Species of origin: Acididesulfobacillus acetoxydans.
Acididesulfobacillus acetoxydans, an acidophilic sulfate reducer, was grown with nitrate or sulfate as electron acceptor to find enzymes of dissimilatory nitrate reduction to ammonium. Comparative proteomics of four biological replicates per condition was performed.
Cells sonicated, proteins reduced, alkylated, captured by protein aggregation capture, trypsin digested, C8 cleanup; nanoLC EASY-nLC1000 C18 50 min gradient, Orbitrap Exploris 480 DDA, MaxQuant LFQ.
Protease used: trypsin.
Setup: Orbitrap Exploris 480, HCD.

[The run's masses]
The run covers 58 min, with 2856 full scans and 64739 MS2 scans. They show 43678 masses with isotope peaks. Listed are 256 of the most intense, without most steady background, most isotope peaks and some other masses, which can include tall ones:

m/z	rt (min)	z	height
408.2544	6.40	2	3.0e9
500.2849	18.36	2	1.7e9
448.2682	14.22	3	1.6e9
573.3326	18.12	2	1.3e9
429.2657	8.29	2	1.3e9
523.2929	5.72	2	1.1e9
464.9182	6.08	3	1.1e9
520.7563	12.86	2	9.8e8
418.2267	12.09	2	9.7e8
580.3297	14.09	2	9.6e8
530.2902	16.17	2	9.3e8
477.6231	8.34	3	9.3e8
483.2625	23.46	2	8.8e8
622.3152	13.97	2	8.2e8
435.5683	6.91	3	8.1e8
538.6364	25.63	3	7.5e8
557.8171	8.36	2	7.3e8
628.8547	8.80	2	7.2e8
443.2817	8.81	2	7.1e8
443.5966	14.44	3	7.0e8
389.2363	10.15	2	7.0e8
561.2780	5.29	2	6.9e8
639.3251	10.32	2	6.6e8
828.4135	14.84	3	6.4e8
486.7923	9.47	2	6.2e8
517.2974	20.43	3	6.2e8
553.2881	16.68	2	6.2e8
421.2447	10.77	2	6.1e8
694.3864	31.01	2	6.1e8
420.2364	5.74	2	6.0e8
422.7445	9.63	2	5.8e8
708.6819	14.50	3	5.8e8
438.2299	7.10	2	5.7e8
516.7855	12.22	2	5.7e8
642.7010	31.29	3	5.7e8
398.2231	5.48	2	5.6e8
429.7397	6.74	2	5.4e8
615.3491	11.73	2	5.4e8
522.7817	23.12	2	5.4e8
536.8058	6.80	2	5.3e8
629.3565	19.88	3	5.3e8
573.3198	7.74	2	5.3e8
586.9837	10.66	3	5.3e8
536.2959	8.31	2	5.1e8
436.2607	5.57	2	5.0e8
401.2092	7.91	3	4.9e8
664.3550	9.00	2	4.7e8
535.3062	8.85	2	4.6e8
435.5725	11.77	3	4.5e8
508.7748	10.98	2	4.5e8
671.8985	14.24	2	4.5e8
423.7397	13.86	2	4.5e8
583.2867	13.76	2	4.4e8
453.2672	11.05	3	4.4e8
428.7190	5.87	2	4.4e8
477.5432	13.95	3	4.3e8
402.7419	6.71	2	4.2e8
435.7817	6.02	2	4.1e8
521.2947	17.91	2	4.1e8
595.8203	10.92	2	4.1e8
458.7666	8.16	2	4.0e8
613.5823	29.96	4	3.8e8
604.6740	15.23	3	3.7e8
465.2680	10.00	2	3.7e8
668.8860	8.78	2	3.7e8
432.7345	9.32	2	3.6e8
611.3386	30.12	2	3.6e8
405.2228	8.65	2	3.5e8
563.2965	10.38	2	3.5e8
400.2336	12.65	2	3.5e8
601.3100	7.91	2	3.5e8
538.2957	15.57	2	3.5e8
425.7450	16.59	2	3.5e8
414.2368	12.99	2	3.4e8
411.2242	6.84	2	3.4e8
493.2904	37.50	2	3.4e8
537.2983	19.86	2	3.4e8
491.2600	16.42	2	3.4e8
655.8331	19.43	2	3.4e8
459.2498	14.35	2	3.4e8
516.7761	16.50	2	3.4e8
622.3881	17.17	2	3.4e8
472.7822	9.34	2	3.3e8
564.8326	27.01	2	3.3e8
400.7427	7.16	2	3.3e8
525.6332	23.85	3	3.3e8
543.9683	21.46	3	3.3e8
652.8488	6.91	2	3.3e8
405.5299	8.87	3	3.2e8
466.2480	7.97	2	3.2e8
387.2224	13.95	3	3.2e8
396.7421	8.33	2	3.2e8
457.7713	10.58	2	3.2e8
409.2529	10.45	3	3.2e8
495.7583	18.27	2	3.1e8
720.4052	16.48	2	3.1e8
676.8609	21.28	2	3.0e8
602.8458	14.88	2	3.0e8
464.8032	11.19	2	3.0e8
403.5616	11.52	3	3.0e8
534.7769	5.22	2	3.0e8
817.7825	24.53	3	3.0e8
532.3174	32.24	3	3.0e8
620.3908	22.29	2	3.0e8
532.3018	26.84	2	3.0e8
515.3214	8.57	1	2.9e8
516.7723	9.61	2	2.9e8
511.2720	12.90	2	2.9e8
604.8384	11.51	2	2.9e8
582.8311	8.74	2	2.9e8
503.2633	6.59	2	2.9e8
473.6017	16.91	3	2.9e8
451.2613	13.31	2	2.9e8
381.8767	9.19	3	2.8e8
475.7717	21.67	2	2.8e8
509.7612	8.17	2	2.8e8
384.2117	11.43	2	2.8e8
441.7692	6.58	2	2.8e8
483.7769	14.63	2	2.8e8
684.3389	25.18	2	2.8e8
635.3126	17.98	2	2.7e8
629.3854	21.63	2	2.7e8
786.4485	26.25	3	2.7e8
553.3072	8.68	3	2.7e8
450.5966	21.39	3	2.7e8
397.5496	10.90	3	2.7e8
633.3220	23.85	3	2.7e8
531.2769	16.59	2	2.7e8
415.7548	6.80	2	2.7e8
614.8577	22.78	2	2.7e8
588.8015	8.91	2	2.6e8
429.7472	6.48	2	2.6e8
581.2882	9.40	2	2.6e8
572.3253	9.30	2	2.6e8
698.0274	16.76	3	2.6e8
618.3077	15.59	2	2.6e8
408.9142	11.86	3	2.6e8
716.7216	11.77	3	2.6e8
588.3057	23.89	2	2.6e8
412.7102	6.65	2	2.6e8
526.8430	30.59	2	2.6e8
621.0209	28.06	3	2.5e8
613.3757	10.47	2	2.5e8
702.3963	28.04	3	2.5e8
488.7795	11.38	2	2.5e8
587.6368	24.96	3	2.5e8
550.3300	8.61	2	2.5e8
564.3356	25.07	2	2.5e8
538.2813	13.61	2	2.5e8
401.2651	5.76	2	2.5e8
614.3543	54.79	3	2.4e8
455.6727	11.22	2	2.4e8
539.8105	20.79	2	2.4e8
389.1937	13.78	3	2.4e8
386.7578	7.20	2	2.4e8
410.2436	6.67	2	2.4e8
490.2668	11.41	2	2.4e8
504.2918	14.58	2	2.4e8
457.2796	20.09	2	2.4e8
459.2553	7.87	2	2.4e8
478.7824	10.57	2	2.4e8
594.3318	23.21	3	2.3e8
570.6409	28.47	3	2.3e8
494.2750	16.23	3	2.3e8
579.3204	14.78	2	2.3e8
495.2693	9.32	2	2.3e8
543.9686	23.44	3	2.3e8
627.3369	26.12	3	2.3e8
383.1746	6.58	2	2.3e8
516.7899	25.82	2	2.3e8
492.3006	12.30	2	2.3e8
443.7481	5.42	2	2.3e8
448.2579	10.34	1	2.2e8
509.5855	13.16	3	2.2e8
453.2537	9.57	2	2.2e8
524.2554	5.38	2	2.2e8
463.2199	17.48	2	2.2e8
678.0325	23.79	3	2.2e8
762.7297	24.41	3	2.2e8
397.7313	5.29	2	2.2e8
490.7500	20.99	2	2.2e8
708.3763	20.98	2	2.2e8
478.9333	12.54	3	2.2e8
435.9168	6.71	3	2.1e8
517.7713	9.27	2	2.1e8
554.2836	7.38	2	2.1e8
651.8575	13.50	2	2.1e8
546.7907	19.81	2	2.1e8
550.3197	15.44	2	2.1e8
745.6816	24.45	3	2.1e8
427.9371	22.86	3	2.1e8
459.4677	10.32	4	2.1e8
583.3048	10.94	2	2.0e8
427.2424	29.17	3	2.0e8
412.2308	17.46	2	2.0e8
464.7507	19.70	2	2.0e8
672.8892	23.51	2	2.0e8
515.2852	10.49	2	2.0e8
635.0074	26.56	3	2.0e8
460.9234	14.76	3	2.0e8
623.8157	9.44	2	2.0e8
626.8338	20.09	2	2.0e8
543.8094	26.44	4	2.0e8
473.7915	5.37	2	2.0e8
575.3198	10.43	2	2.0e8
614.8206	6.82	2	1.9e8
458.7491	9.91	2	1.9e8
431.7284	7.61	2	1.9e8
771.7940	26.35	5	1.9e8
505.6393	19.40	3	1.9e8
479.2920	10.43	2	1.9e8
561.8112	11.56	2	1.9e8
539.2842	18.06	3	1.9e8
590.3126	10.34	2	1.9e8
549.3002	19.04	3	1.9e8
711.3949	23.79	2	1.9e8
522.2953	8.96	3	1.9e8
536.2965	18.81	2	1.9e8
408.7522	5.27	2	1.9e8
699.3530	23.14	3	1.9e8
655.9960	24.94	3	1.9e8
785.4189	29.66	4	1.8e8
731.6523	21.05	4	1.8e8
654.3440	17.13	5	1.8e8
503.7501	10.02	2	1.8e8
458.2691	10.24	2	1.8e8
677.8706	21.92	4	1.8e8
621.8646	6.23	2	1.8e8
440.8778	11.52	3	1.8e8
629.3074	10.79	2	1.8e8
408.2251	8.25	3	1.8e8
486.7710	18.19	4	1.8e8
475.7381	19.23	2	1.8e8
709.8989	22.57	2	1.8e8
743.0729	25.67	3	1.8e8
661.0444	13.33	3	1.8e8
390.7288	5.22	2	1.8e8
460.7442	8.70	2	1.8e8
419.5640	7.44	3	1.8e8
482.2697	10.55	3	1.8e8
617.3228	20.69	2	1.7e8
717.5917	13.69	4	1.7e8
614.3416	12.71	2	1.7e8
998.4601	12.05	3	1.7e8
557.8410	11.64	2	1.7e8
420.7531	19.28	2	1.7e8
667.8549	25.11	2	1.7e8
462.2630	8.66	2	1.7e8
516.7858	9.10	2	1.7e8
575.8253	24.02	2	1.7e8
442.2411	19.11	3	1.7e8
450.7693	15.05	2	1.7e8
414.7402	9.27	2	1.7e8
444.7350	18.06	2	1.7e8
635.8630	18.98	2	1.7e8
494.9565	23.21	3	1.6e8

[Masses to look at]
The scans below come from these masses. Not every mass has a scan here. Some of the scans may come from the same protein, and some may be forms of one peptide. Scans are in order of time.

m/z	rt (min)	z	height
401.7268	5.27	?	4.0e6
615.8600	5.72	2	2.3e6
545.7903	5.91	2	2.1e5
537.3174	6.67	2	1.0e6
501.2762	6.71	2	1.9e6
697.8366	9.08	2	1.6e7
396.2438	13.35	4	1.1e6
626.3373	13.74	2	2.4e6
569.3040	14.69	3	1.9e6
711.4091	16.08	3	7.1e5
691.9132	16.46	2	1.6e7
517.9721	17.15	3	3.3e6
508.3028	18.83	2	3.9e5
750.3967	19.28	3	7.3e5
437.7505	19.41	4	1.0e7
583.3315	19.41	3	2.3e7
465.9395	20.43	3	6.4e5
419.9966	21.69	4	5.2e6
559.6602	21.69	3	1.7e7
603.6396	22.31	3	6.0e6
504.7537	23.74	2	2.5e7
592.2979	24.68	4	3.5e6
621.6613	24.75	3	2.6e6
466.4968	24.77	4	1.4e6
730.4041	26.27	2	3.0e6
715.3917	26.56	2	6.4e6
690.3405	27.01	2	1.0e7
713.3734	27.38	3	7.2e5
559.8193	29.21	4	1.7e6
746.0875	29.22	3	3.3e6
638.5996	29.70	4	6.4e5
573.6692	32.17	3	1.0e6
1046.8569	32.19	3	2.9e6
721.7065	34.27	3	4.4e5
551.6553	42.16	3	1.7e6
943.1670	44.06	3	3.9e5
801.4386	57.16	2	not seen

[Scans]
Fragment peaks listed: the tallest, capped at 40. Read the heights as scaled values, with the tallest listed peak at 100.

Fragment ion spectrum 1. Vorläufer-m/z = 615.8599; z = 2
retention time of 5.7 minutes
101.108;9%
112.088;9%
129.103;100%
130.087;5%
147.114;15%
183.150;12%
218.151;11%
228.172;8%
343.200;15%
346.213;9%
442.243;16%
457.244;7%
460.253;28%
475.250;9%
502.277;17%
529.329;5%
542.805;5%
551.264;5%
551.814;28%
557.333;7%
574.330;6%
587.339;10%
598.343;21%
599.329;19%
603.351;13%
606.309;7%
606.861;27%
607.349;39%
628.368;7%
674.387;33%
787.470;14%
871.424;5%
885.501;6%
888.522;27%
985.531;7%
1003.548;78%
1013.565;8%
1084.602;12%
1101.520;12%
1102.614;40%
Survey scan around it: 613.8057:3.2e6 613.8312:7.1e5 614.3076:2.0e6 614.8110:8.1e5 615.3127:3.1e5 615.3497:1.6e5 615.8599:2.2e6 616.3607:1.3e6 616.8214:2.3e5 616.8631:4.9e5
Peak identities:
y1: 147.114
y2: 218.151
y4: 346.213
y5: 475.250
y6: 603.351
y7: 674.387
y8: 787.470
y9: 888.522
y10: 1003.548
y10++: 502.277
y11: 1102.614
y11++: 551.814
b2: 228.172
b3: 343.200
b5: 557.333
b6: 628.368
b8: 885.501
b10: 1013.565
b11: 1084.602
b11++: 542.805
y1-H2O: 129.103
y1-NH3: 130.087
y5-H2O: 457.244
y10-H2O: 985.531
a1: 101.108
p-H2O++: 606.861
p-NH3++: 607.349
Shortlist:
1. KVDTLAKEGAAK: 99%
Source protein: Methyl-accepting chemotaxis protein (DEACI_0123, A0A8S0XUJ7)

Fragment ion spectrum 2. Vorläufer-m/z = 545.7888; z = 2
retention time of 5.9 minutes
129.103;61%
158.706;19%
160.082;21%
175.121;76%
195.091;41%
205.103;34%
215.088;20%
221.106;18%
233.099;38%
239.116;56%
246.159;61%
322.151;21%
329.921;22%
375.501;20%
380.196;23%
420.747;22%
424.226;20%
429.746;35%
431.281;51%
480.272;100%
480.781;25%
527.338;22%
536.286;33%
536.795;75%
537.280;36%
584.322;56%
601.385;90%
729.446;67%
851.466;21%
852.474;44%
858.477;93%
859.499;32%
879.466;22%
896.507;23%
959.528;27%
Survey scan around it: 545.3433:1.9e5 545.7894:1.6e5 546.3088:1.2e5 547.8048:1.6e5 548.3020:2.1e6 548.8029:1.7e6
Peak identities:
y1: 175.121
y3: 431.281
y5: 601.385
y6: 729.446
y7: 858.477
y7++: 429.746
y8: 959.528
y8++: 480.272
b2: 233.099
y4-NH3: 527.338
y7-H2O++: 420.747
b2-H2O: 215.088
a2: 205.103
p-H2O++: 536.795
p-NH3++: 537.280
Shortlist:
1. MTEQGIKQR: 99%
Source protein: Pyruvate ferredoxin/flavodoxin oxidoreductase protein (DEACI_0623, A0A8S0XV34)

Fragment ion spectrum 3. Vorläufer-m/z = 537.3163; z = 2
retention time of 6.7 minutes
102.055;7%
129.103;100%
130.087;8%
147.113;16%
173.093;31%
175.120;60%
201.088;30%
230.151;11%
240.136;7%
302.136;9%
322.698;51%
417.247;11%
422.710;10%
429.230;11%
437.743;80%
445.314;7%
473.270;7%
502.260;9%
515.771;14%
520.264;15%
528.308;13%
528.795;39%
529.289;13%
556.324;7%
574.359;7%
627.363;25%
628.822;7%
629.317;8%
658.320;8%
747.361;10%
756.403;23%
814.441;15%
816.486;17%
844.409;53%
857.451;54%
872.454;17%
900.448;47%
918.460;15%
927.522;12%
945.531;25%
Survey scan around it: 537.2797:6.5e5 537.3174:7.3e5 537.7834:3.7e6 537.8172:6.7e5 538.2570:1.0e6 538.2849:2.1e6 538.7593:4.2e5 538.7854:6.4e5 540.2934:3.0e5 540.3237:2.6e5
Peak identities:
y1: 147.113
y4: 445.314
y5: 574.359
y7: 816.486
y8: 945.531
y8++: 473.270
b5: 629.317
b7: 814.441
b8: 927.522
y1-H2O: 129.103
y1-NH3: 130.087
b2-H2O: 240.136
a2: 230.151
p-H2O++: 528.308
imm. E: 102.055
Shortlist:
1. KEELEGKIK: 99%
Source protein: Peptide chain release factor 1 (prfA, A0A8S0XAE8)

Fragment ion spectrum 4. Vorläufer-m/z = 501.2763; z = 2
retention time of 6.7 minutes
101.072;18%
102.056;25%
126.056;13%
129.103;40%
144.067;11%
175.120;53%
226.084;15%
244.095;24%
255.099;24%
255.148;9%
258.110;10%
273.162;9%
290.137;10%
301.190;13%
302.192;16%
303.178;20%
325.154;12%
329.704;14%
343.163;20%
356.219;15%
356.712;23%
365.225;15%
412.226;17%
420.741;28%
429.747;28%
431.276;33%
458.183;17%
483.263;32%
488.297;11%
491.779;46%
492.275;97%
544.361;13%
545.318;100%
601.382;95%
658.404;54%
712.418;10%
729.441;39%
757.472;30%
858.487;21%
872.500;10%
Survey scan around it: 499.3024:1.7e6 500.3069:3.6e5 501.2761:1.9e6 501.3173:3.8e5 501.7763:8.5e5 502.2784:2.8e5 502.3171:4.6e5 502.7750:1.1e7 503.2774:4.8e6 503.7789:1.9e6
Against scan 2, the neutral mass is about 89.03 Da lighter. The peaks in common include scan 2's y1, y3, y5, y6, y7 and y7++.
Peak identities:
y1: 175.120
y2: 303.178
y3: 431.276
y4: 544.361
y5: 601.382
y6: 729.441
y6++: 365.225
y7: 858.487
y7++: 429.747
b1: 144.067
y6-NH3: 712.418
y6-NH3++: 356.712
y7-H2O++: 420.741
b2-H2O: 255.099
p-H2O++: 492.275
EQ internal: 258.110
imm. Q: 101.072
imm. E: 102.056
Shortlist:
1. (+42.01)-TEQGIKQR: 99%
Source protein: Pyruvate ferredoxin/flavodoxin oxidoreductase protein (DEACI_0623, A0A8S0XV34)
Probably co-isolated: QDVLGANKR/2 at m/z 500.78, with b2 244.095, b3 343.163, y4 488.297, y5 545.318, y6 658.404, y7 757.472, y8 872.500

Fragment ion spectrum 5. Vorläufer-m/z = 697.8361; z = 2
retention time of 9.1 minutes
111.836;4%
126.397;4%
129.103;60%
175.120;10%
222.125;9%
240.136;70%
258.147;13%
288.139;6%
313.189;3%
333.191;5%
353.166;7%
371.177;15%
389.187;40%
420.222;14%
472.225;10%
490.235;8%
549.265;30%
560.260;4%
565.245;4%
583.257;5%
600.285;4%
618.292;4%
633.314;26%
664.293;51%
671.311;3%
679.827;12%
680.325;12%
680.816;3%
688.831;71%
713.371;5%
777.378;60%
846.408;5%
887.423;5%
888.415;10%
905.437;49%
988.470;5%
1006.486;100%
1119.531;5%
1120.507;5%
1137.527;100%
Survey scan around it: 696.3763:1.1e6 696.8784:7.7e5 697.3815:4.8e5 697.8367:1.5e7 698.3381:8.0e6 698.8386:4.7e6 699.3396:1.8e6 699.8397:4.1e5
Peak identities:
y1: 175.120
y3: 333.191
y4: 420.222
y5: 549.265
y6: 664.293
y7: 777.378
y8: 905.437
y9: 1006.486
y10: 1137.527
y11++: 633.314
b2: 258.147
b3: 389.187
b4: 490.235
b5: 618.292
b7: 846.408
y8-H2O: 887.423
y8-NH3: 888.415
y9-H2O: 988.470
y10-NH3: 1120.507
y10-H2O++: 560.260
b2-H2O: 240.136
b3-H2O: 371.177
b4-H2O: 472.225
b5-H2O: 600.285
b6-H2O: 713.371
p-H2O++: 688.831
Shortlist:
1. EKMTQLDESSAR: 99%
Source protein: Methyl-accepting chemotaxis protein (DEACI_0123, A0A8S0XUJ7)

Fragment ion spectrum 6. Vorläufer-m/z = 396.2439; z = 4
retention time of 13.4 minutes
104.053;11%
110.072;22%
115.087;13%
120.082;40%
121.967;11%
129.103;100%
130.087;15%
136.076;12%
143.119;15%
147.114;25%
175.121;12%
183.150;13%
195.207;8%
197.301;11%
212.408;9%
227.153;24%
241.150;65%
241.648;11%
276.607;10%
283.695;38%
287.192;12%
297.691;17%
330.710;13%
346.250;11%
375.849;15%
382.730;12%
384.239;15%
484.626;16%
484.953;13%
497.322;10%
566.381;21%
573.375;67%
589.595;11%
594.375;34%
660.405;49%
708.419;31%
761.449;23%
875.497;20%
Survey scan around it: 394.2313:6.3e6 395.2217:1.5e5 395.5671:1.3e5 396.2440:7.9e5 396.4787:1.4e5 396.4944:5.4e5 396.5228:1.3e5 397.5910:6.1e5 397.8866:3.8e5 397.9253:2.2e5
Peak identities:
y1: 147.114
y3: 346.250
y6: 573.375
y6++: 287.192
y7: 660.405
y7++: 330.710
y8: 761.449
y9: 875.497
b4: 384.239
b5: 497.322
b6: 594.375
b6++: 297.691
y1-H2O: 129.103
y1-NH3: 130.087
a2: 143.119
a6: 566.381
Shortlist:
1. IGGRIPINTSGGLKAK: 99%
Source protein: Non-specific lipid-transfer protein (DEACI_1605, A0A8S0WFD8)

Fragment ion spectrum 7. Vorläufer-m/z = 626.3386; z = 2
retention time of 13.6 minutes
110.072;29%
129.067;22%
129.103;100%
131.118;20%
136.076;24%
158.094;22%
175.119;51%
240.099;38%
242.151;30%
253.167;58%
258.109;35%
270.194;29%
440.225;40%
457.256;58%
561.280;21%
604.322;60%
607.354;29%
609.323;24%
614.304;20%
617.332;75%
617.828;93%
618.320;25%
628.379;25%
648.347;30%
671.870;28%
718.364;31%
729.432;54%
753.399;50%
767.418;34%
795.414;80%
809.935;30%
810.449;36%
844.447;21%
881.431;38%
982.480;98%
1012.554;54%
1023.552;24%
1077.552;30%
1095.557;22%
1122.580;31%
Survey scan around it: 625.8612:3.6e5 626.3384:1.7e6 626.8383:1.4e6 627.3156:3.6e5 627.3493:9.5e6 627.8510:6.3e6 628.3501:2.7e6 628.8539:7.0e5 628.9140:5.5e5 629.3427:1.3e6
Peak identities:
y1: 175.119
y4: 457.256
y5: 604.322
y6: 718.364
y7: 881.431
y8: 982.480
b2: 270.194
b5: 648.347
b6: 795.414
b9: 1077.552
y1-NH3: 158.094
y4-NH3: 440.225
y9-NH3++: 561.280
b2-NH3: 253.167
a6: 767.418
p-H2O++: 617.332
p-NH3++: 617.828
imm. Y: 136.076
Shortlist:
1. IRTYNFPQGR: 99%
Source protein: Peptide chain release factor 1 (prfA, A0A8S0XAE8)

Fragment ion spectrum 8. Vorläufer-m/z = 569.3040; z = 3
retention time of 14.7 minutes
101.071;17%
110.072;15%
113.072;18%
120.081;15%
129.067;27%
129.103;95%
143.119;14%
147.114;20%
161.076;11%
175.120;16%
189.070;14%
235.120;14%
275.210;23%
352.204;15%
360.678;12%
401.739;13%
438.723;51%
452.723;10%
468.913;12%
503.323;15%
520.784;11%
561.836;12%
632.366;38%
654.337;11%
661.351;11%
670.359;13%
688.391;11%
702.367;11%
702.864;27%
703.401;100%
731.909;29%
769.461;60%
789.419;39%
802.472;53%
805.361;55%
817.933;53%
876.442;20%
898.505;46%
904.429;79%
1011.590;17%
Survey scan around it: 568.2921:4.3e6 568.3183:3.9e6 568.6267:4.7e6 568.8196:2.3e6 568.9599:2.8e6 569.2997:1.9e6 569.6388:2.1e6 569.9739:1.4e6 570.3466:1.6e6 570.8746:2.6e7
Peak identities:
y1: 147.114
y2: 275.210
y4: 503.323
y5: 632.366
y6: 703.401
y6++: 352.204
y7: 802.472
y7++: 401.739
y13++: 688.391
y14++: 731.909
y15++: 789.419
y16++: 817.933
b2: 129.067
b9: 805.361
b10: 904.429
b10++: 452.723
y1-H2O: 129.103
a2: 101.071
a10: 876.442
imm. F: 120.081
Shortlist:
1. AGDSGRGFGVVAEEVKK: 99%
Source protein: Methyl-accepting chemotaxis protein (DEACI_0123, A0A8S0XUJ7)

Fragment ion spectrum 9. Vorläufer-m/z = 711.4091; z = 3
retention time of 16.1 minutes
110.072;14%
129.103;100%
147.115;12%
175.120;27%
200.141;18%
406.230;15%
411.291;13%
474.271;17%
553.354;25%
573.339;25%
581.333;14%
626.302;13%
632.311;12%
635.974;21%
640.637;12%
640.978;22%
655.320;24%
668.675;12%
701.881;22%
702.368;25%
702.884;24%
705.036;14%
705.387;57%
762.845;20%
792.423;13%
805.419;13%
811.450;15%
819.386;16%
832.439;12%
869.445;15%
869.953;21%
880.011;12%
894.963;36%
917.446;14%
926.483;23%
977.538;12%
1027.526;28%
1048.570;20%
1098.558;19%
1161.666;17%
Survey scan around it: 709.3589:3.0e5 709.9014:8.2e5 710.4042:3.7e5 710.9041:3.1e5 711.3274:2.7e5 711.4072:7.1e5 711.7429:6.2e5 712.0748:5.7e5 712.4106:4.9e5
Peak identities:
y1: 175.120
y4: 474.271
y5: 573.339
y7: 811.450
y7++: 406.230
y8: 926.483
y9: 1027.526
y10: 1098.558
b11++: 553.354
imm. H: 110.072
Shortlist:
1. RPIKIAGIGQATDTHVVAER: 90%
Source protein: Non-specific lipid-transfer protein (DEACI_1605, A0A8S0WFD8)

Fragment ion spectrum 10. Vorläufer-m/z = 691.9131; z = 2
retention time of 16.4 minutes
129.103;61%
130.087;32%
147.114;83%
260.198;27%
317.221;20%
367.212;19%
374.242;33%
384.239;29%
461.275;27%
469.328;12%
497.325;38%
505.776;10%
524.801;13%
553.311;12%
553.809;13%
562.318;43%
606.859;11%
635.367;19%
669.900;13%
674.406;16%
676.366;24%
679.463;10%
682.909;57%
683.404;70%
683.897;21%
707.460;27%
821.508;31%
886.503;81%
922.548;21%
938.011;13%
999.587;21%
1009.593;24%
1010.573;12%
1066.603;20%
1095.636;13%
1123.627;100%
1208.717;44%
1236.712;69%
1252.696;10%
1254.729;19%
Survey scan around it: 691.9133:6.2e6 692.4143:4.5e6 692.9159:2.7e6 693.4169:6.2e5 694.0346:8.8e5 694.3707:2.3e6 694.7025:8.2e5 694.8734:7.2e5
Relative to scan 6, the neutral mass is about 199.13 Da lighter. The peaks in common include scan 6's b4, b5 and y1. Shifted by that mass: that scan's y6 to 374.242 (y4 here), y7 to 461.275 (y5 here), y8 to 562.318 (y6 here), y9 to 676.366 (y7 here).
Peak identities:
y1: 147.114
y2: 260.198
y3: 317.221
y4: 374.242
y5: 461.275
y6: 562.318
y7: 676.366
y9: 886.503
y10: 999.587
y12++: 606.859
y13++: 635.367
b4: 384.239
b5: 497.325
b7: 707.460
b8: 821.508
b9: 922.548
b10: 1009.593
b11: 1066.603
b12: 1123.627
b13: 1236.712
y1-H2O: 129.103
y1-NH3: 130.087
y13-NH3: 1252.696
b4-NH3: 367.212
b11-H2O++: 524.801
b12-H2O++: 553.311
b12-NH3++: 553.809
a5: 469.328
a7: 679.463
a12: 1095.636
a13: 1208.717
p-H2O++: 682.909
p-NH3++: 683.404
Shortlist:
1. IGGRIPINTSGGLK: 99%
Source protein: Non-specific lipid-transfer protein (DEACI_1605, A0A8S0WFD8)

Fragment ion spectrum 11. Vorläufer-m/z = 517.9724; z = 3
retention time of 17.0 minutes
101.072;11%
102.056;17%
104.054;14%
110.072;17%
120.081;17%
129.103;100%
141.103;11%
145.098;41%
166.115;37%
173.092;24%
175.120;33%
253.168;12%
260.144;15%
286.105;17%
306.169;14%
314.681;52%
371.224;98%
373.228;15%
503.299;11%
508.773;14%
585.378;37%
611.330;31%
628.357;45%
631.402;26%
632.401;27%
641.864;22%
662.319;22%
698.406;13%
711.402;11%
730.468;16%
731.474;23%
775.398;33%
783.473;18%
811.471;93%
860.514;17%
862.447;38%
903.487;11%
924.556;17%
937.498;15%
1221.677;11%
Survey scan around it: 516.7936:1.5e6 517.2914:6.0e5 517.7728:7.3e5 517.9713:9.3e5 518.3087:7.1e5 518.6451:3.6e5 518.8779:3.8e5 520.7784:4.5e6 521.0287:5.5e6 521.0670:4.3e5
Peak identities:
y1: 175.120
y2++: 166.115
y5: 628.357
y5++: 314.681
y6++: 371.224
y11++: 641.864
b5: 585.378
b7: 811.471
b8: 924.556
y5-NH3: 611.330
y5-NH3++: 306.169
y12-NH3++: 711.402
b2-NH3: 253.168
a7: 783.473
imm. E: 102.056
Shortlist:
1. IRTTLPELPAERR: 99%
Source protein: Aspartyl/glutamyl-tRNA(Asn/Gln) amidotransferase subunit B (gatB, A0A8S0WQ50)

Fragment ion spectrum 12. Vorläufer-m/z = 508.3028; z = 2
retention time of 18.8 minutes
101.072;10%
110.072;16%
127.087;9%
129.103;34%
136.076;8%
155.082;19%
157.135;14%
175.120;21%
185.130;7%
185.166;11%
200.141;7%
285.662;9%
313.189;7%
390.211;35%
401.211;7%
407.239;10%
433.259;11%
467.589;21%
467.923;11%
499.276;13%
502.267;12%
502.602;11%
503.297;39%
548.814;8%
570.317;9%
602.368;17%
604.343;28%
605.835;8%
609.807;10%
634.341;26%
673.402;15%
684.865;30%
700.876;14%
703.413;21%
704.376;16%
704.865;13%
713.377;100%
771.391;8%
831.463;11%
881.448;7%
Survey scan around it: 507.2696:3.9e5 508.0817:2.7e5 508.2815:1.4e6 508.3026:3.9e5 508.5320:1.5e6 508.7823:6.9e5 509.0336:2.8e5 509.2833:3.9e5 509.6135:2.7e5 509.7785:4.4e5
Peak identities:
y1: 175.120
y6: 604.343
y7: 703.413
y8: 831.463
b2: 185.130
b3: 313.189
y8-H2O++: 407.239
a2: 157.135
imm. Q: 101.072
Shortlist:
1. ALQVSAALSR: 99%
Source protein: Methyl-accepting chemotaxis protein (DEACI_0123, A0A8S0XUJ7)
Probably co-isolated: RYLHEGGYKGGPIVIGSAR/4 at m/z 508.28, with y4 390.211, b3 433.259, y5 503.297, b4 570.317, y6 602.368

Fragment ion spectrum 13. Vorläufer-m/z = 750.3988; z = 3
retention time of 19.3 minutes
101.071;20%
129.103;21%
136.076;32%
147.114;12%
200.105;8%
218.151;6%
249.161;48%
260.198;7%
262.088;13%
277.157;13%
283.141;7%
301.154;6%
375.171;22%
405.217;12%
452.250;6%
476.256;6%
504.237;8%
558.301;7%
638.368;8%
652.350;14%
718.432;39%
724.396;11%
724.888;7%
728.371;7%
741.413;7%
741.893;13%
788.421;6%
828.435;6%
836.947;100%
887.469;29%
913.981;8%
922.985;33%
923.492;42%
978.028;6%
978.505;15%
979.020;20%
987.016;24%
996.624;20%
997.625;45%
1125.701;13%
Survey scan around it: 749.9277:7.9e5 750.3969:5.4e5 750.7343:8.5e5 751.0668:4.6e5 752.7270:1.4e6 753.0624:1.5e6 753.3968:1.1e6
Peak identities:
y1: 147.114
y2: 218.151
y4: 452.250
y11++: 638.368
y13++: 724.396
y14++: 788.421
y15++: 836.947
y16++: 887.469
y17++: 922.985
y18++: 987.016
b2: 277.157
b3: 405.217
b4: 476.256
y1-H2O: 129.103
y15-NH3++: 828.435
y17-H2O++: 913.981
y18-H2O++: 978.028
y18-NH3++: 978.505
a2: 249.161
QA internal: 200.105
PQG internal: 283.141
QAT internal: 301.154
imm. Q: 101.071
imm. Y: 136.076
y17++ M+1: 923.492
Shortlist:
1. YLQATPQGDVARQQLQYAAK: 99%
Source protein: Bacterial extracellular solute-binding protein (DEACI_0178, A0A8S0WDU3)

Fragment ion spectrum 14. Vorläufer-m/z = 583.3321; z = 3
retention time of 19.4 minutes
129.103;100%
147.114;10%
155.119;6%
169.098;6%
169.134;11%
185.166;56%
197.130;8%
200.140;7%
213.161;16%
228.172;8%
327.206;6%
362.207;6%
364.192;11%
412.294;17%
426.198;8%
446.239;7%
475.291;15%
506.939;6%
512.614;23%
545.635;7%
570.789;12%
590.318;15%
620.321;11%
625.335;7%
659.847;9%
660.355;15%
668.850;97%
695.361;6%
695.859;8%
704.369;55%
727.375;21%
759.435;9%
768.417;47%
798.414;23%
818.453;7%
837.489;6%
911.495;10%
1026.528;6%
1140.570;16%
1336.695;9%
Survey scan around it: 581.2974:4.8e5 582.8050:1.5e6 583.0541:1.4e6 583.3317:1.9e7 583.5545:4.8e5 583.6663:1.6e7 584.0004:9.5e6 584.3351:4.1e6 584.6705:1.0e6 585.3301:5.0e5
Peak identities:
y1: 147.114
y4: 362.207
y5: 475.291
y6: 590.318
y7: 727.375
y7++: 364.192
y8: 798.414
y9: 911.495
y10: 1026.528
y11: 1140.570
y11++: 570.789
y12++: 620.321
y13: 1336.695
y13++: 668.850
y14++: 704.369
y15++: 768.417
y15+++: 512.614
y16+++: 545.635
b2: 213.161
b4: 412.294
b8: 837.489
y1-H2O: 129.103
y2-H2O: 200.140
y13-H2O++: 659.847
y14-H2O++: 695.361
y14-NH3++: 695.859
a2: 185.166
AP internal: 169.098
PV-CO internal: 169.134
PV internal: 197.130
VK internal: 228.172
PVND internal: 426.198
y13-H2O++ M+1: 660.355
Shortlist:
1. IVKAPVNDLAHDLGSAK: 99%
Source protein: Pyruvate ferredoxin/flavodoxin oxidoreductase protein (DEACI_0623, A0A8S0XV34)

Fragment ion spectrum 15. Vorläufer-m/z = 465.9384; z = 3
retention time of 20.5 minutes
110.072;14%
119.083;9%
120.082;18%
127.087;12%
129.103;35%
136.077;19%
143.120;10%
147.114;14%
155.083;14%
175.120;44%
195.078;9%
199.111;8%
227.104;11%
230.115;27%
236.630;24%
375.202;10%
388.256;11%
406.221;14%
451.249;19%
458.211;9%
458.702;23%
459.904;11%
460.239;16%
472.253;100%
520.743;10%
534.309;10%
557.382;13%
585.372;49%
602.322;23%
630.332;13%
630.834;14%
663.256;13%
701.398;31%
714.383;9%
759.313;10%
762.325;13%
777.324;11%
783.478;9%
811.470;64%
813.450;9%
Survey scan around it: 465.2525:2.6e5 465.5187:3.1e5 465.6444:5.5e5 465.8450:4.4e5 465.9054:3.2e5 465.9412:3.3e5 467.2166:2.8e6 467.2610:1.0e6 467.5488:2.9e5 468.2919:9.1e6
Compared with scan 11, this peptide measures about 156.10 Da lighter. The peaks in common include scan 11's b5, b7 and y1. Moved by the same mass, divided by the ion's charge: that scan's y5 to 472.253 (y4 here), y5++ to 236.630 (y4++ here).
Peak identities:
y1: 175.120
y3: 375.202
y4: 472.253
y4++: 236.630
y6: 714.383
y7++: 406.221
b5: 585.372
b7: 811.470
b2-NH3++: 127.087
a5: 557.382
a7: 783.478
PE-CO internal: 199.111
PE internal: 227.104
Shortlist:
1. IRTTLPELPAER: 99%
Source protein: Aspartyl/glutamyl-tRNA(Asn/Gln) amidotransferase subunit B (gatB, A0A8S0WQ50)

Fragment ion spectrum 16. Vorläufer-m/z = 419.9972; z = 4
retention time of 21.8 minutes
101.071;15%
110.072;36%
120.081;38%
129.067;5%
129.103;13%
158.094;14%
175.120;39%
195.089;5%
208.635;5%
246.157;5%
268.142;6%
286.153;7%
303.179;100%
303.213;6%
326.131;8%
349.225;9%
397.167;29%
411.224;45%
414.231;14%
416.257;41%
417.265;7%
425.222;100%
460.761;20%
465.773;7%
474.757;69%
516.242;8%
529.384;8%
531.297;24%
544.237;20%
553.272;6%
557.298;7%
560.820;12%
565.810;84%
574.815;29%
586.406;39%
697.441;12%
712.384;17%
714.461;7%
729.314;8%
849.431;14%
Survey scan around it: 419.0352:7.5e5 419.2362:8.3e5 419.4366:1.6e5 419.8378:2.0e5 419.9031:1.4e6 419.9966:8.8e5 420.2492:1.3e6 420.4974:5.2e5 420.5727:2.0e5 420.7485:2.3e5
Peak identities:
y1: 175.120
y2: 246.157
y3: 303.179
y4++: 208.635
b7: 712.384
b8: 849.431
b8++: 425.222
b9++: 474.757
b10++: 531.297
b11++: 574.815
y1-NH3: 158.094
y3-NH3: 286.153
b11-H2O++: 565.810
AG-CO internal: 101.071
AG internal: 129.067
imm. H: 110.072
Shortlist:
1. ALREAGNHVISILGAR: 99%
Source protein: Cytochrome-c3 hydrogenase, gamma subunit (DEACI_2508, A0A8S0WPS0)
Probably co-isolated: HGMAFQGLLKR/3 at m/z 419.90, with b2 195.089, y2 303.213, b3 326.131, b4 397.167, y4 529.384, b5 544.237, y5 586.406, y6 714.461, b7 729.314

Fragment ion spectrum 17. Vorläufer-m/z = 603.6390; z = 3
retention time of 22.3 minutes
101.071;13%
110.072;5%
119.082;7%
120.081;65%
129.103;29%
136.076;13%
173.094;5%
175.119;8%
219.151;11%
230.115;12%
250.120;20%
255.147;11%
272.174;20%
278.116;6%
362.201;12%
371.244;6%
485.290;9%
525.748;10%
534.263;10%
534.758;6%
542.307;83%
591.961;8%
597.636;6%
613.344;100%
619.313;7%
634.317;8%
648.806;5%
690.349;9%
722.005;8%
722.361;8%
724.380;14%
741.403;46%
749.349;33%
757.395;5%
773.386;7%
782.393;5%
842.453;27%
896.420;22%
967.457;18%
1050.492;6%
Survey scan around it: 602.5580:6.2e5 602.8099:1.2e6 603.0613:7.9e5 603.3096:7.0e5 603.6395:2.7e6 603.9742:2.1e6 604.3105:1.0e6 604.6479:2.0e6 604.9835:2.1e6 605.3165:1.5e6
Peak identities:
y1: 175.119
y2: 272.174
y3: 371.244
y4: 485.290
y5: 542.307
y6: 613.344
y7: 741.403
y8: 842.453
b2: 278.116
b5: 634.317
b6: 749.349
b7: 896.420
b8: 967.457
b9++: 534.758
y2-NH3: 255.147
y7-NH3: 724.380
y14-H2O++: 757.395
b9-H2O: 1050.492
b9-H2O++: 525.748
a2: 250.120
p-H2O+++: 597.636
AT internal: 173.094
TQ internal: 230.115
imm. Q: 101.071
imm. F: 120.081
imm. Y: 136.076
Shortlist:
1. NYKDLDFATQAGNVPR: 99%
Source protein: Nucleotidyltransferase family protein (DEACI_1274, A0A8S0WWZ5)

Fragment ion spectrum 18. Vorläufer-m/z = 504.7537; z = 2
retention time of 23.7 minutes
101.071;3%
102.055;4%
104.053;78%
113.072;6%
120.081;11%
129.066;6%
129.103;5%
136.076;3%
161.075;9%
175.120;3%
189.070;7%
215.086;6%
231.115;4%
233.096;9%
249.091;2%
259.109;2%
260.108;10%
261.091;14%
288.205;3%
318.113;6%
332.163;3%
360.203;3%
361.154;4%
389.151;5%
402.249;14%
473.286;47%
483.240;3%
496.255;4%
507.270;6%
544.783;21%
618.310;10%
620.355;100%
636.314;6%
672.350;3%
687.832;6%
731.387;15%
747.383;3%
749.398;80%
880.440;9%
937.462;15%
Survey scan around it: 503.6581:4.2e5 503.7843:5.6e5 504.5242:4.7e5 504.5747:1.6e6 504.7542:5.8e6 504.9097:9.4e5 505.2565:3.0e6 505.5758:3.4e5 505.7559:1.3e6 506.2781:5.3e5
Peak identities:
y2: 288.205
y3: 402.249
y4: 473.286
y5: 620.355
y6: 749.398
y7: 880.440
y8: 937.462
b2: 129.066
b3: 260.108
b4: 389.151
y6-H2O: 731.387
a2: 101.071
a4: 361.154
GM-CO internal: 161.075
GM internal: 189.070
ME-CO internal: 233.096
ME internal: 261.091
GME internal: 318.113
imm. E: 102.055
imm. M: 104.053
imm. F: 120.081
Shortlist:
1. AGMEFANRL: 99%
Source protein: Pyruvate ferredoxin/flavodoxin oxidoreductase protein (DEACI_0623, A0A8S0XV34)

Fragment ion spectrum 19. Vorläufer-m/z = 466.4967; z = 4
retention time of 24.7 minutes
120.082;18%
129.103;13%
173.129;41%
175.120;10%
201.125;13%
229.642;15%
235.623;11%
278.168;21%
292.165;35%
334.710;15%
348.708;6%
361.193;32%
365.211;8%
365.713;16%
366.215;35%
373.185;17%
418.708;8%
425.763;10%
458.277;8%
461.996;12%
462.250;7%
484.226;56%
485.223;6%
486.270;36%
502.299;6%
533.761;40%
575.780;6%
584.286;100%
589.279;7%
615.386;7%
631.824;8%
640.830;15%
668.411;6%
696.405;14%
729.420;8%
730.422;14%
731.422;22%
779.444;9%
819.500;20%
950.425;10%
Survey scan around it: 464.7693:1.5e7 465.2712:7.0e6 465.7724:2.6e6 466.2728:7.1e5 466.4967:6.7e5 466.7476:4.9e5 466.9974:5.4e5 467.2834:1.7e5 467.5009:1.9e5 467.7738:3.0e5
Peak identities:
y1: 175.120
y5++: 361.193
y6++: 418.708
y7++: 484.226
y8++: 533.761
y9++: 584.286
y10++: 640.830
b3: 373.185
b4: 486.270
b5++: 292.165
b6: 696.405
b6++: 348.708
y7-NH3: 950.425
y10-H2O++: 631.824
b7-H2O: 779.444
a4: 458.277
a6: 668.411
p-H2O++++: 461.996
TV-CO internal: 173.129
TV internal: 201.125
imm. F: 120.082
p-H2O++++ M+1: 462.250
Shortlist:
1. SERIPLTVMDFNRER: 99%
Source protein: Cytochrome-c3 hydrogenase, gamma subunit (DEACI_2508, A0A8S0WPS0)

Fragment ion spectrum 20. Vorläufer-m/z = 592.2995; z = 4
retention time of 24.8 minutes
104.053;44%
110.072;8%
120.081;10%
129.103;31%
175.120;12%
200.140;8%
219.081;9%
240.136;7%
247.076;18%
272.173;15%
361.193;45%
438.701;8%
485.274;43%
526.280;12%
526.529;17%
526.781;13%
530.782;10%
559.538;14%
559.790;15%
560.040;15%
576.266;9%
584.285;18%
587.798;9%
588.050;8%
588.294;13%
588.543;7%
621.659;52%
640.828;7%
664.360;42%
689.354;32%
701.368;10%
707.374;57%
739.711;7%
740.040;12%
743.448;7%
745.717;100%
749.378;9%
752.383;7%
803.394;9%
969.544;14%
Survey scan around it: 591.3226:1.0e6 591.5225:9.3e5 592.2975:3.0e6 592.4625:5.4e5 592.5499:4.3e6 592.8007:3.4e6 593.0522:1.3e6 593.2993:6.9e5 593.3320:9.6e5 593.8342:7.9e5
Against scan 19, the neutral mass is about 503.21 Da heavier. Recurring here: scan 19's y1, y5++, y9++ and y10++.
Peak identities:
y1: 175.120
y5++: 361.193
y9++: 584.285
y10++: 640.828
y11++: 689.354
y15+++: 621.659
y16+++: 664.360
y17+++: 707.374
y17++++: 530.782
y18+++: 745.717
y18++++: 559.538
b2: 247.076
b7++: 438.701
a2: 219.081
p-H2O++++: 587.798
imm. M: 104.053
imm. F: 120.081
y18++++ M+1: 559.790
y18++++ M+2: 560.040
p-H2O++++ M+1: 588.050
Shortlist:
1. MDEKSERIPLTVMDFNRER: 99%
Source protein: Cytochrome-c3 hydrogenase, gamma subunit (DEACI_2508, A0A8S0WPS0)

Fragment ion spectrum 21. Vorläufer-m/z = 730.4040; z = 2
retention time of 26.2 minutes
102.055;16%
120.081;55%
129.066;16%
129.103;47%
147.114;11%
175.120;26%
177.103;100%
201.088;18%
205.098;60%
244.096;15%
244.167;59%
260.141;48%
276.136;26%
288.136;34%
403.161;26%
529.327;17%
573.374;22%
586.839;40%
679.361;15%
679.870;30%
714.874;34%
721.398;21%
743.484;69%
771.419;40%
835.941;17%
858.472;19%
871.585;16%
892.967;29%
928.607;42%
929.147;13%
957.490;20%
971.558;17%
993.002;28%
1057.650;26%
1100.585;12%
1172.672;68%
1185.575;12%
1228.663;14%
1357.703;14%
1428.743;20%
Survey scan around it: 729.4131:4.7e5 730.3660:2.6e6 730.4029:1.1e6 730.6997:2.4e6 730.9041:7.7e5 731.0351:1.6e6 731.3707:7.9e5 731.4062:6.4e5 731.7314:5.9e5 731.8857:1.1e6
Peak identities:
y1: 175.120
y5: 573.374
y7: 743.484
y8: 871.585
y9: 928.607
y10: 1057.650
y10++: 529.327
y11: 1172.672
y11++: 586.839
y12++: 679.870
b2: 288.136
b3: 403.161
a2: 260.141
p-H2O++: 721.398
imm. E: 102.055
Shortlist:
1. TWDEGKGITLALR: 99%
Source protein: Aspartyl/glutamyl-tRNA(Asn/Gln) amidotransferase subunit B (gatB, A0A8S0WQ50)

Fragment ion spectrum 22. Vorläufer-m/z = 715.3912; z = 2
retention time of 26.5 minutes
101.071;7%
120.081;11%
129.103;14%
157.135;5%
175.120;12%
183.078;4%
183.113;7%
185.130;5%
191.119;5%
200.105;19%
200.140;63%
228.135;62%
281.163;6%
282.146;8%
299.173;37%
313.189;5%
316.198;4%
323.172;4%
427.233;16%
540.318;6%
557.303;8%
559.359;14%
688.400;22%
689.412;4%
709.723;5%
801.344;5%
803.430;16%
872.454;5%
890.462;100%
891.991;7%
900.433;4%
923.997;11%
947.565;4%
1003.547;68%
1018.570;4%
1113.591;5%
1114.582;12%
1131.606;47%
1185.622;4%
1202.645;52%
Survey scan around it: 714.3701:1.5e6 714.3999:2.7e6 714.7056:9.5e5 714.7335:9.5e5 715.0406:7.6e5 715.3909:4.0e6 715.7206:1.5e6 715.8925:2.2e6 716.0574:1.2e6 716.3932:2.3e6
Peak identities:
y1: 175.120
y5: 559.359
y6: 688.400
y7: 803.430
y8: 890.462
y9: 1003.547
y10: 1131.606
y11: 1202.645
b2: 228.135
b3: 299.173
b4: 427.233
b5: 540.318
y8-H2O: 872.454
y10-H2O: 1113.591
y10-NH3: 1114.582
y10-H2O++: 557.303
y11-NH3: 1185.622
b3-H2O: 281.163
b3-NH3: 282.146
a2: 200.140
LA-CO internal: 157.135
LA internal: 185.130
AQ internal: 200.105
LAQ internal: 313.189
imm. Q: 101.071
Shortlist:
1. NLAQISDEGTLLR: 99%
Source protein: Aspartyl/glutamyl-tRNA(Asn/Gln) amidotransferase subunit B (gatB, A0A8S0WQ50)

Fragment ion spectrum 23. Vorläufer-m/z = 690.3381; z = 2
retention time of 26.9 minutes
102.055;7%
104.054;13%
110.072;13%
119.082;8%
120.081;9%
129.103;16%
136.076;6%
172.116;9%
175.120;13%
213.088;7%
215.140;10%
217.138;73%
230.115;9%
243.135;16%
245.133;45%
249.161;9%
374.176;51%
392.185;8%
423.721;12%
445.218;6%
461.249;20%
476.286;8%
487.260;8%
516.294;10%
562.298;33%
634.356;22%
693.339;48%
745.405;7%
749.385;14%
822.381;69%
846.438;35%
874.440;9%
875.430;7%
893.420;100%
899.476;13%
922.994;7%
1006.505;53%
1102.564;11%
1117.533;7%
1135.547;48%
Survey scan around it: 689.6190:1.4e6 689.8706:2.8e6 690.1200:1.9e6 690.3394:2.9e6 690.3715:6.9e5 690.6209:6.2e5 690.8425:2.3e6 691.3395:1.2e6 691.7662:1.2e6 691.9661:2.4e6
Peak identities:
y1: 175.120
y4: 461.249
y5: 562.298
y6: 693.339
y7: 822.381
y8: 893.420
y9: 1006.505
y10: 1135.547
b2: 245.133
b3: 374.176
b4: 487.260
y10-H2O: 1117.533
a2: 217.138
LE-CO internal: 215.140
LE internal: 243.135
imm. E: 102.055
imm. M: 104.054
Shortlist:
1. MLELAEMTGQTR: 99%
Source protein: Methyl-accepting chemotaxis protein (DEACI_0123, A0A8S0XUJ7)
Probably co-isolated: TQSKQLGFETIALHGGQIPDSATLSR/4 at m/z 689.62, with b2 230.115, y4 476.286, y6 634.356, y7 749.385, y8 846.438

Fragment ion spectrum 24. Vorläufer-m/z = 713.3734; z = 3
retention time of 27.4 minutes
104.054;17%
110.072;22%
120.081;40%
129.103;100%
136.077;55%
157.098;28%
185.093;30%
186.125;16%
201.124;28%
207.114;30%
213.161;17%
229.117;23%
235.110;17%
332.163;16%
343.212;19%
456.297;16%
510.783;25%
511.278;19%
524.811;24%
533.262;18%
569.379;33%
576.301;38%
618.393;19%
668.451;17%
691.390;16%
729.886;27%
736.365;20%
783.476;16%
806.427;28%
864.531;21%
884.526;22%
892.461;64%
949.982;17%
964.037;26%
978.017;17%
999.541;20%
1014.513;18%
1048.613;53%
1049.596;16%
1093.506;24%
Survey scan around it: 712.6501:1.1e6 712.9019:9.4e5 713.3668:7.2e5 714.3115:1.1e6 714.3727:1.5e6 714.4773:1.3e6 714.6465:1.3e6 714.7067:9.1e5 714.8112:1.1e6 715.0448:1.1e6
Peak identities:
y1-H2O: 129.103
Shortlist:
1. AGLNPNNPPKTWSELVTDGK: 55%
2. KIIVDTYGGM(+15.99)ARHGGGAFSGK: 10%
Different peptides fit this precursor.
Source protein: Bacterial extracellular solute-binding protein (DEACI_0178, A0A8S0WDU3), if the peptide is right
Probably co-isolated: GKAWKFGHDIDTDVIIPAR/3 at m/z 713.72, with b2 186.125, y3 343.212, y5 569.379, y7 783.476, y8 884.526, y9 999.541

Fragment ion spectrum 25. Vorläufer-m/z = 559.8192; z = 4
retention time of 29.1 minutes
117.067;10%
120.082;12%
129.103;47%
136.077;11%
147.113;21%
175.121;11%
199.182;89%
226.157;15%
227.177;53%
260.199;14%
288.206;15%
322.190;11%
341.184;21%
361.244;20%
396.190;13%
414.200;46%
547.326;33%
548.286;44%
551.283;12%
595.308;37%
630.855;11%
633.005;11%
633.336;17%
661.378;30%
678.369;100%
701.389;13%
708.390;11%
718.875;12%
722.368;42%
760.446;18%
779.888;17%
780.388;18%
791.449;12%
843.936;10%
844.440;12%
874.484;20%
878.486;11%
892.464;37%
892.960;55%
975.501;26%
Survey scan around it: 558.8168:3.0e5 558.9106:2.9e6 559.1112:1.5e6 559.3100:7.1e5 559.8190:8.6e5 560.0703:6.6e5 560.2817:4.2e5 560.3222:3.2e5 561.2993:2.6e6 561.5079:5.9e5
Peak identities:
y1: 175.121
y2: 288.206
y4: 548.286
y5: 661.378
y6: 760.446
y7: 874.484
y12++: 722.368
y13++: 779.888
y14++: 843.936
y15++: 892.464
y15+++: 595.308
y16+++: 633.005
y18+++: 708.390
b2: 227.177
y5-H2O++: 322.190
a2: 199.182
PK internal: 226.157
PKD internal: 341.184
y16+++ M+1: 633.336
y13++ M+1: 780.388
y14++ M+1: 844.440
y15++ M+1: 892.960
Shortlist:
1. ILLLPKDPNDDKNVIMEIR: 99%
Source protein: Peptide chain release factor 1 (prfA, A0A8S0XAE8)

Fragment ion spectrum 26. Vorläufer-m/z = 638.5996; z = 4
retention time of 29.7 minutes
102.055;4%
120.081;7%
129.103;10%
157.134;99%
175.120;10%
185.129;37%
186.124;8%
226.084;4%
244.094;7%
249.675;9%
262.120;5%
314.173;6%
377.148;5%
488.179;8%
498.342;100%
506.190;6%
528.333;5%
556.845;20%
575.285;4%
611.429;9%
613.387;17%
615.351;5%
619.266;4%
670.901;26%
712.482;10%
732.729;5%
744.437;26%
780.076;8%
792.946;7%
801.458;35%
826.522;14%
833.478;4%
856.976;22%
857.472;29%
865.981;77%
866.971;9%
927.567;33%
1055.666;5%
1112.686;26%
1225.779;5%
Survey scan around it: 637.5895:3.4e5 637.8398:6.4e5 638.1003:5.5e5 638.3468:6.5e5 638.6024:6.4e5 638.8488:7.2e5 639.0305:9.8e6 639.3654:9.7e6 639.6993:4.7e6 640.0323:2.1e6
Peak identities:
y8: 833.478
y20+++: 732.729
y1-H2O: 129.103
imm. E: 102.055
Shortlist:
1. AGLNPNNPPKTWSELVTDGKALTK: 60%
Source protein: Bacterial extracellular solute-binding protein (DEACI_0178, A0A8S0WDU3), if the peptide is right
Probably co-isolated: AIENFDIGKTNTIPLIR/3 at m/z 639.03, with y1 175.120, b2 185.129, b3 314.173, y4 498.342, b5 575.285, y8 927.567, y10 1112.686

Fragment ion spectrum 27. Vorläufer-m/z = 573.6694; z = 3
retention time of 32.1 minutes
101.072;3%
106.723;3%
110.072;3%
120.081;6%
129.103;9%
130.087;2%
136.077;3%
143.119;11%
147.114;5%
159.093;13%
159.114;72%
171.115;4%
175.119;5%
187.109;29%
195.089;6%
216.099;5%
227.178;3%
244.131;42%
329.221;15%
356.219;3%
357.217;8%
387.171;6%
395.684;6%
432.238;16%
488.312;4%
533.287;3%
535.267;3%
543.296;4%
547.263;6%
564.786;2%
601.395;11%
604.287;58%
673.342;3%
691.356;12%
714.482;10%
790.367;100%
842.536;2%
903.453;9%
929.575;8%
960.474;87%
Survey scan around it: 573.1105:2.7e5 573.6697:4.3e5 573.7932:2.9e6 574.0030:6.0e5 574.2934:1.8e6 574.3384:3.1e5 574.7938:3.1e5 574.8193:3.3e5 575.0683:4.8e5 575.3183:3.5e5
Peak identities:
y1: 147.114
y4: 488.312
y5: 601.395
y6: 714.482
y7: 842.536
y8: 929.575
b2: 195.089
b6: 533.287
b8: 691.356
y1-H2O: 129.103
y1-NH3: 130.087
b8-H2O: 673.342
imm. Q: 101.072
imm. H: 110.072
Shortlist:
1. GHPLGATGVSQIIELVK: 90%
Source protein: Non-specific lipid-transfer protein (DEACI_1605, A0A8S0WFD8)
Probably co-isolated: SVGLWGDAWR/2 at m/z 573.79, with y1 175.119, b2 187.109, b3 244.131, b4 357.217, y3 432.238, b5 543.296, y4 547.263, y5 604.287, y6 790.367, y7 903.453, y8 960.474

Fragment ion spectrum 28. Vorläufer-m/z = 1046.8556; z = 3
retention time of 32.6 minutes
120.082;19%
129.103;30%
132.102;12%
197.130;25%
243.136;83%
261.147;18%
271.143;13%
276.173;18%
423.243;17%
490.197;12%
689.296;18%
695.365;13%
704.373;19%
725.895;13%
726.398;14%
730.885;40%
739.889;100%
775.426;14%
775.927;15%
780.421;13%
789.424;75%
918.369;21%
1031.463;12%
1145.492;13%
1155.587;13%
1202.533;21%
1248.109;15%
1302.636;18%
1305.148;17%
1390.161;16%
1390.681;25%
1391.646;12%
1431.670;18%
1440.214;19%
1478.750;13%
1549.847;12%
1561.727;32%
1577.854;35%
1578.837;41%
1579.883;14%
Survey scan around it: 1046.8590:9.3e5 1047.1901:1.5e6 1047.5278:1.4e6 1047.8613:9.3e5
Peak identities: none made
Shortlist: no confident match

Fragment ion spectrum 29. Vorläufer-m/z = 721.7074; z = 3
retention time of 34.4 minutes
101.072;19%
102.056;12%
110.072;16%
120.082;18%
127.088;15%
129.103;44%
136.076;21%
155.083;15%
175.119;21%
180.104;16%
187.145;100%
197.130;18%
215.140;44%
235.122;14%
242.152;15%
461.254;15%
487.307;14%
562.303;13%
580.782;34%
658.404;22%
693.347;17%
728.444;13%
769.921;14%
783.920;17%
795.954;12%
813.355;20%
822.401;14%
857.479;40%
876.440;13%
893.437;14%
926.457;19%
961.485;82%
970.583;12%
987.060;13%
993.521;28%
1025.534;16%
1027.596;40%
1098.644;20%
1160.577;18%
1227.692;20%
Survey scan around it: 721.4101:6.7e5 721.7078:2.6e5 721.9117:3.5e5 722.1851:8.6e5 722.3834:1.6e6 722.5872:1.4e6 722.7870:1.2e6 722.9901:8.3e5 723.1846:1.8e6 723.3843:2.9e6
Relative to scan 23, the neutral mass is about 783.44 Da heavier. The peaks in common include scan 23's y1, y4, y5, y6, y7 and y8.
Peak identities:
y1: 175.119
y4: 461.254
y5: 562.303
y6: 693.347
y7: 822.401
y8: 893.437
y15++: 876.440
y17++: 961.485
y18++: 1025.534
b2: 242.152
imm. Q: 101.072
imm. E: 102.056
Shortlist:
1. IQGISERMLELAEMTGQTR: 90%
Source protein: Methyl-accepting chemotaxis protein (DEACI_0123, A0A8S0XUJ7)
Probably co-isolated: LTEAGIEQLAAGLR/2 at m/z 721.41, with b2 215.140, y5 487.307, y9 970.583, y11 1098.644, y12 1227.692

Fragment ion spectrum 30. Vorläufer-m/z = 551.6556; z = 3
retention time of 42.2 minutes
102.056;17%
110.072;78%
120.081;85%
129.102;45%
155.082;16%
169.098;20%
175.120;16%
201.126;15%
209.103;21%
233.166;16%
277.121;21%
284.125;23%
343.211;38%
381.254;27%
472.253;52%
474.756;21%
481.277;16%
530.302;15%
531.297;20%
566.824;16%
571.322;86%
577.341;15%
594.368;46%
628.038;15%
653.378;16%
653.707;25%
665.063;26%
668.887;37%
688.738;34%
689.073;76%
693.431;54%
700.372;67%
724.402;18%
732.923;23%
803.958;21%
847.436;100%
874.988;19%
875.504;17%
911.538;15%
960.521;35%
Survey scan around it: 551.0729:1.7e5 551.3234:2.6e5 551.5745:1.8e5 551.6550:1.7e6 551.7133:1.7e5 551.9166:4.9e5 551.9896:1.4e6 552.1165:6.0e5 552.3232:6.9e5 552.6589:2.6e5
Peak identities:
y1: 175.120
y3: 343.211
y4: 472.253
y5: 571.322
y6: 700.372
y7: 847.436
y8: 960.521
y9++: 530.302
b5: 481.277
b6: 594.368
b7: 693.431
b6-NH3: 577.341
AP internal: 169.098
FE internal: 277.121
PAIV internal: 381.254
imm. E: 102.056
imm. F: 120.081
Shortlist:
1. QLAPAIVLFEVEAPR: 99%
Source protein: Cytochrome-c3 hydrogenase, gamma subunit (DEACI_2508, A0A8S0WPS0)

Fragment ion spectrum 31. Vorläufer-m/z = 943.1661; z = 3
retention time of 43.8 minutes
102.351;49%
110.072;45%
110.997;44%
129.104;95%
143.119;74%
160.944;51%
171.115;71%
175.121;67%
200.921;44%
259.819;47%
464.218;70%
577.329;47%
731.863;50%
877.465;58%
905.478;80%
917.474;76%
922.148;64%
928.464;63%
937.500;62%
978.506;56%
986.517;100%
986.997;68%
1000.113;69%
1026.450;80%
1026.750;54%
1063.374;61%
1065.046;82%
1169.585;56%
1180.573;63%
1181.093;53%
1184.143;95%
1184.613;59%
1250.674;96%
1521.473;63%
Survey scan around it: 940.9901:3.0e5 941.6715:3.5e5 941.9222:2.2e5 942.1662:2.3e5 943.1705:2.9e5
Peak identities: none made
Shortlist: unassigned

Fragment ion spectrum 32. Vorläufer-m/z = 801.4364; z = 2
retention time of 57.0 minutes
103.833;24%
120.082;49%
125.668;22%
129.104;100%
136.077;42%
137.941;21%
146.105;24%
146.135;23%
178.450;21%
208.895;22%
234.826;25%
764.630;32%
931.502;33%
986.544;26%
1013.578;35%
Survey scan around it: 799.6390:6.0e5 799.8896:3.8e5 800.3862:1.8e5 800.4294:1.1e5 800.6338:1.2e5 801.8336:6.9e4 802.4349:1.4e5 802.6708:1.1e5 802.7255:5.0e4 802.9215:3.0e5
Peak identities:
y7: 931.502
Shortlist:
1. KNQVGSGDRSERIR: 60%
Source protein: Peptide chain release factor 1 (prfA, A0A8S0XAE8), if the peptide is right

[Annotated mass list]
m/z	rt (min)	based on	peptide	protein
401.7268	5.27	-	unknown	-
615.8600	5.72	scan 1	KVDTLAKEGAAK	Methyl-accepting chemotaxis protein (A0A8S0XUJ7)
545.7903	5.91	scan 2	MTEQGIKQR	Pyruvate ferredoxin/flavodoxin oxidoreductase protein (A0A8S0XV34)
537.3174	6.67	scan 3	KEELEGKIK	prfA
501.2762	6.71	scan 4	(+42.01)-TEQGIKQR	Pyruvate ferredoxin/flavodoxin oxidoreductase protein (A0A8S0XV34)
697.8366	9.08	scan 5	EKMTQLDESSAR	Methyl-accepting chemotaxis protein (A0A8S0XUJ7)
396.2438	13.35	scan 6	IGGRIPINTSGGLKAK	Non-specific lipid-transfer protein (A0A8S0WFD8)
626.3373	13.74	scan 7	IRTYNFPQGR	prfA
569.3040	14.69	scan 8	AGDSGRGFGVVAEEVKK	Methyl-accepting chemotaxis protein (A0A8S0XUJ7)
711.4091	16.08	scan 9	RPIKIAGIGQATDTHVVAER	Non-specific lipid-transfer protein (A0A8S0WFD8)
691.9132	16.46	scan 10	IGGRIPINTSGGLK	Non-specific lipid-transfer protein (A0A8S0WFD8)
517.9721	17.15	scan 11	IRTTLPELPAERR	gatB
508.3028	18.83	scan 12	ALQVSAALSR	Methyl-accepting chemotaxis protein (A0A8S0XUJ7)
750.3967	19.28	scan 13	YLQATPQGDVARQQLQYAAK	Bacterial extracellular solute-binding protein (A0A8S0WDU3)
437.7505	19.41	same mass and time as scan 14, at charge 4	IVKAPVNDLAHDLGSAK	Pyruvate ferredoxin/flavodoxin oxidoreductase protein (A0A8S0XV34)
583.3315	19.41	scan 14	IVKAPVNDLAHDLGSAK	Pyruvate ferredoxin/flavodoxin oxidoreductase protein (A0A8S0XV34)
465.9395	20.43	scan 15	IRTTLPELPAER	gatB
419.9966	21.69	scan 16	ALREAGNHVISILGAR	Cytochrome-c3 hydrogenase, gamma subunit (A0A8S0WPS0)
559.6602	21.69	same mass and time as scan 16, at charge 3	ALREAGNHVISILGAR	Cytochrome-c3 hydrogenase, gamma subunit (A0A8S0WPS0)
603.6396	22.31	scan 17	NYKDLDFATQAGNVPR	Nucleotidyltransferase family protein (A0A8S0WWZ5)
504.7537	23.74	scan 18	AGMEFANRL	Pyruvate ferredoxin/flavodoxin oxidoreductase protein (A0A8S0XV34)
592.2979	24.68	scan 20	MDEKSERIPLTVMDFNRER	Cytochrome-c3 hydrogenase, gamma subunit (A0A8S0WPS0)
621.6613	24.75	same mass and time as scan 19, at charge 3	SERIPLTVMDFNRER	Cytochrome-c3 hydrogenase, gamma subunit (A0A8S0WPS0)
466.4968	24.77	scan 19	SERIPLTVMDFNRER	Cytochrome-c3 hydrogenase, gamma subunit (A0A8S0WPS0)
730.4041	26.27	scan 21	TWDEGKGITLALR	gatB
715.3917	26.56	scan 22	NLAQISDEGTLLR	gatB
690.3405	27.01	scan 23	MLELAEMTGQTR	Methyl-accepting chemotaxis protein (A0A8S0XUJ7)
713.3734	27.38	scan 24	AGLNPNNPPKTWSELVTDGK (uncertain)	Bacterial extracellular solute-binding protein (A0A8S0WDU3), if the peptide is right
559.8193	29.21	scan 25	ILLLPKDPNDDKNVIMEIR	prfA
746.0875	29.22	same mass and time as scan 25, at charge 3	ILLLPKDPNDDKNVIMEIR	prfA
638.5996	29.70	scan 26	AGLNPNNPPKTWSELVTDGKALTK (uncertain)	Bacterial extracellular solute-binding protein (A0A8S0WDU3), if the peptide is right
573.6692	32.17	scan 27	GHPLGATGVSQIIELVK	Non-specific lipid-transfer protein (A0A8S0WFD8)
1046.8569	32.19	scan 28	unknown	-
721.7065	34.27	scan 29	IQGISERMLELAEMTGQTR	Methyl-accepting chemotaxis protein (A0A8S0XUJ7)
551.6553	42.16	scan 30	QLAPAIVLFEVEAPR	Cytochrome-c3 hydrogenase, gamma subunit (A0A8S0WPS0)
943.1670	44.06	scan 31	unknown	-
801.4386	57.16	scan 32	KNQVGSGDRSERIR (uncertain)	prfA, if the peptide is right

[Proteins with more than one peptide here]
- Scans 1, 5, 8, 12, 23 and 29: 6 peptides of Methyl-accepting chemotaxis protein (DEACI_0123, A0A8S0XUJ7). These scans cover residues 134-143, 225-267 and 296-312 of its 418 residues.
- Scans 2, 4, 14 and 18: 4 peptides of Pyruvate ferredoxin/flavodoxin oxidoreductase protein (DEACI_0623, A0A8S0XV34). These scans cover residues 1-9, 138-154 and 200-208 of its 208 residues.
- Scans 3, 7 and 25: 3 peptides of Peptide chain release factor 1 (prfA, A0A8S0XAE8). These scans cover residues 88-115 and 305-314 of its 356 residues. Scan 32 may belong here too.
- Scans 6, 9, 10 and 27: 4 peptides of Non-specific lipid-transfer protein (DEACI_1605, A0A8S0WFD8). These scans cover residues 247-266 and 332-364 of its 403 residues.
- Scans 11, 15, 21 and 22: 4 peptides of Aspartyl/glutamyl-tRNA(Asn/Gln) amidotransferase subunit B (gatB, A0A8S0WQ50). These scans cover residues 257-269, 298-310 and 417-429 of its 482 residues.
- Scans 16, 19, 20 and 30: 4 peptides of Cytochrome-c3 hydrogenase, gamma subunit (DEACI_2508, A0A8S0WPS0). These scans cover residues 11-25, 40-58 and 121-136 of its 281 residues.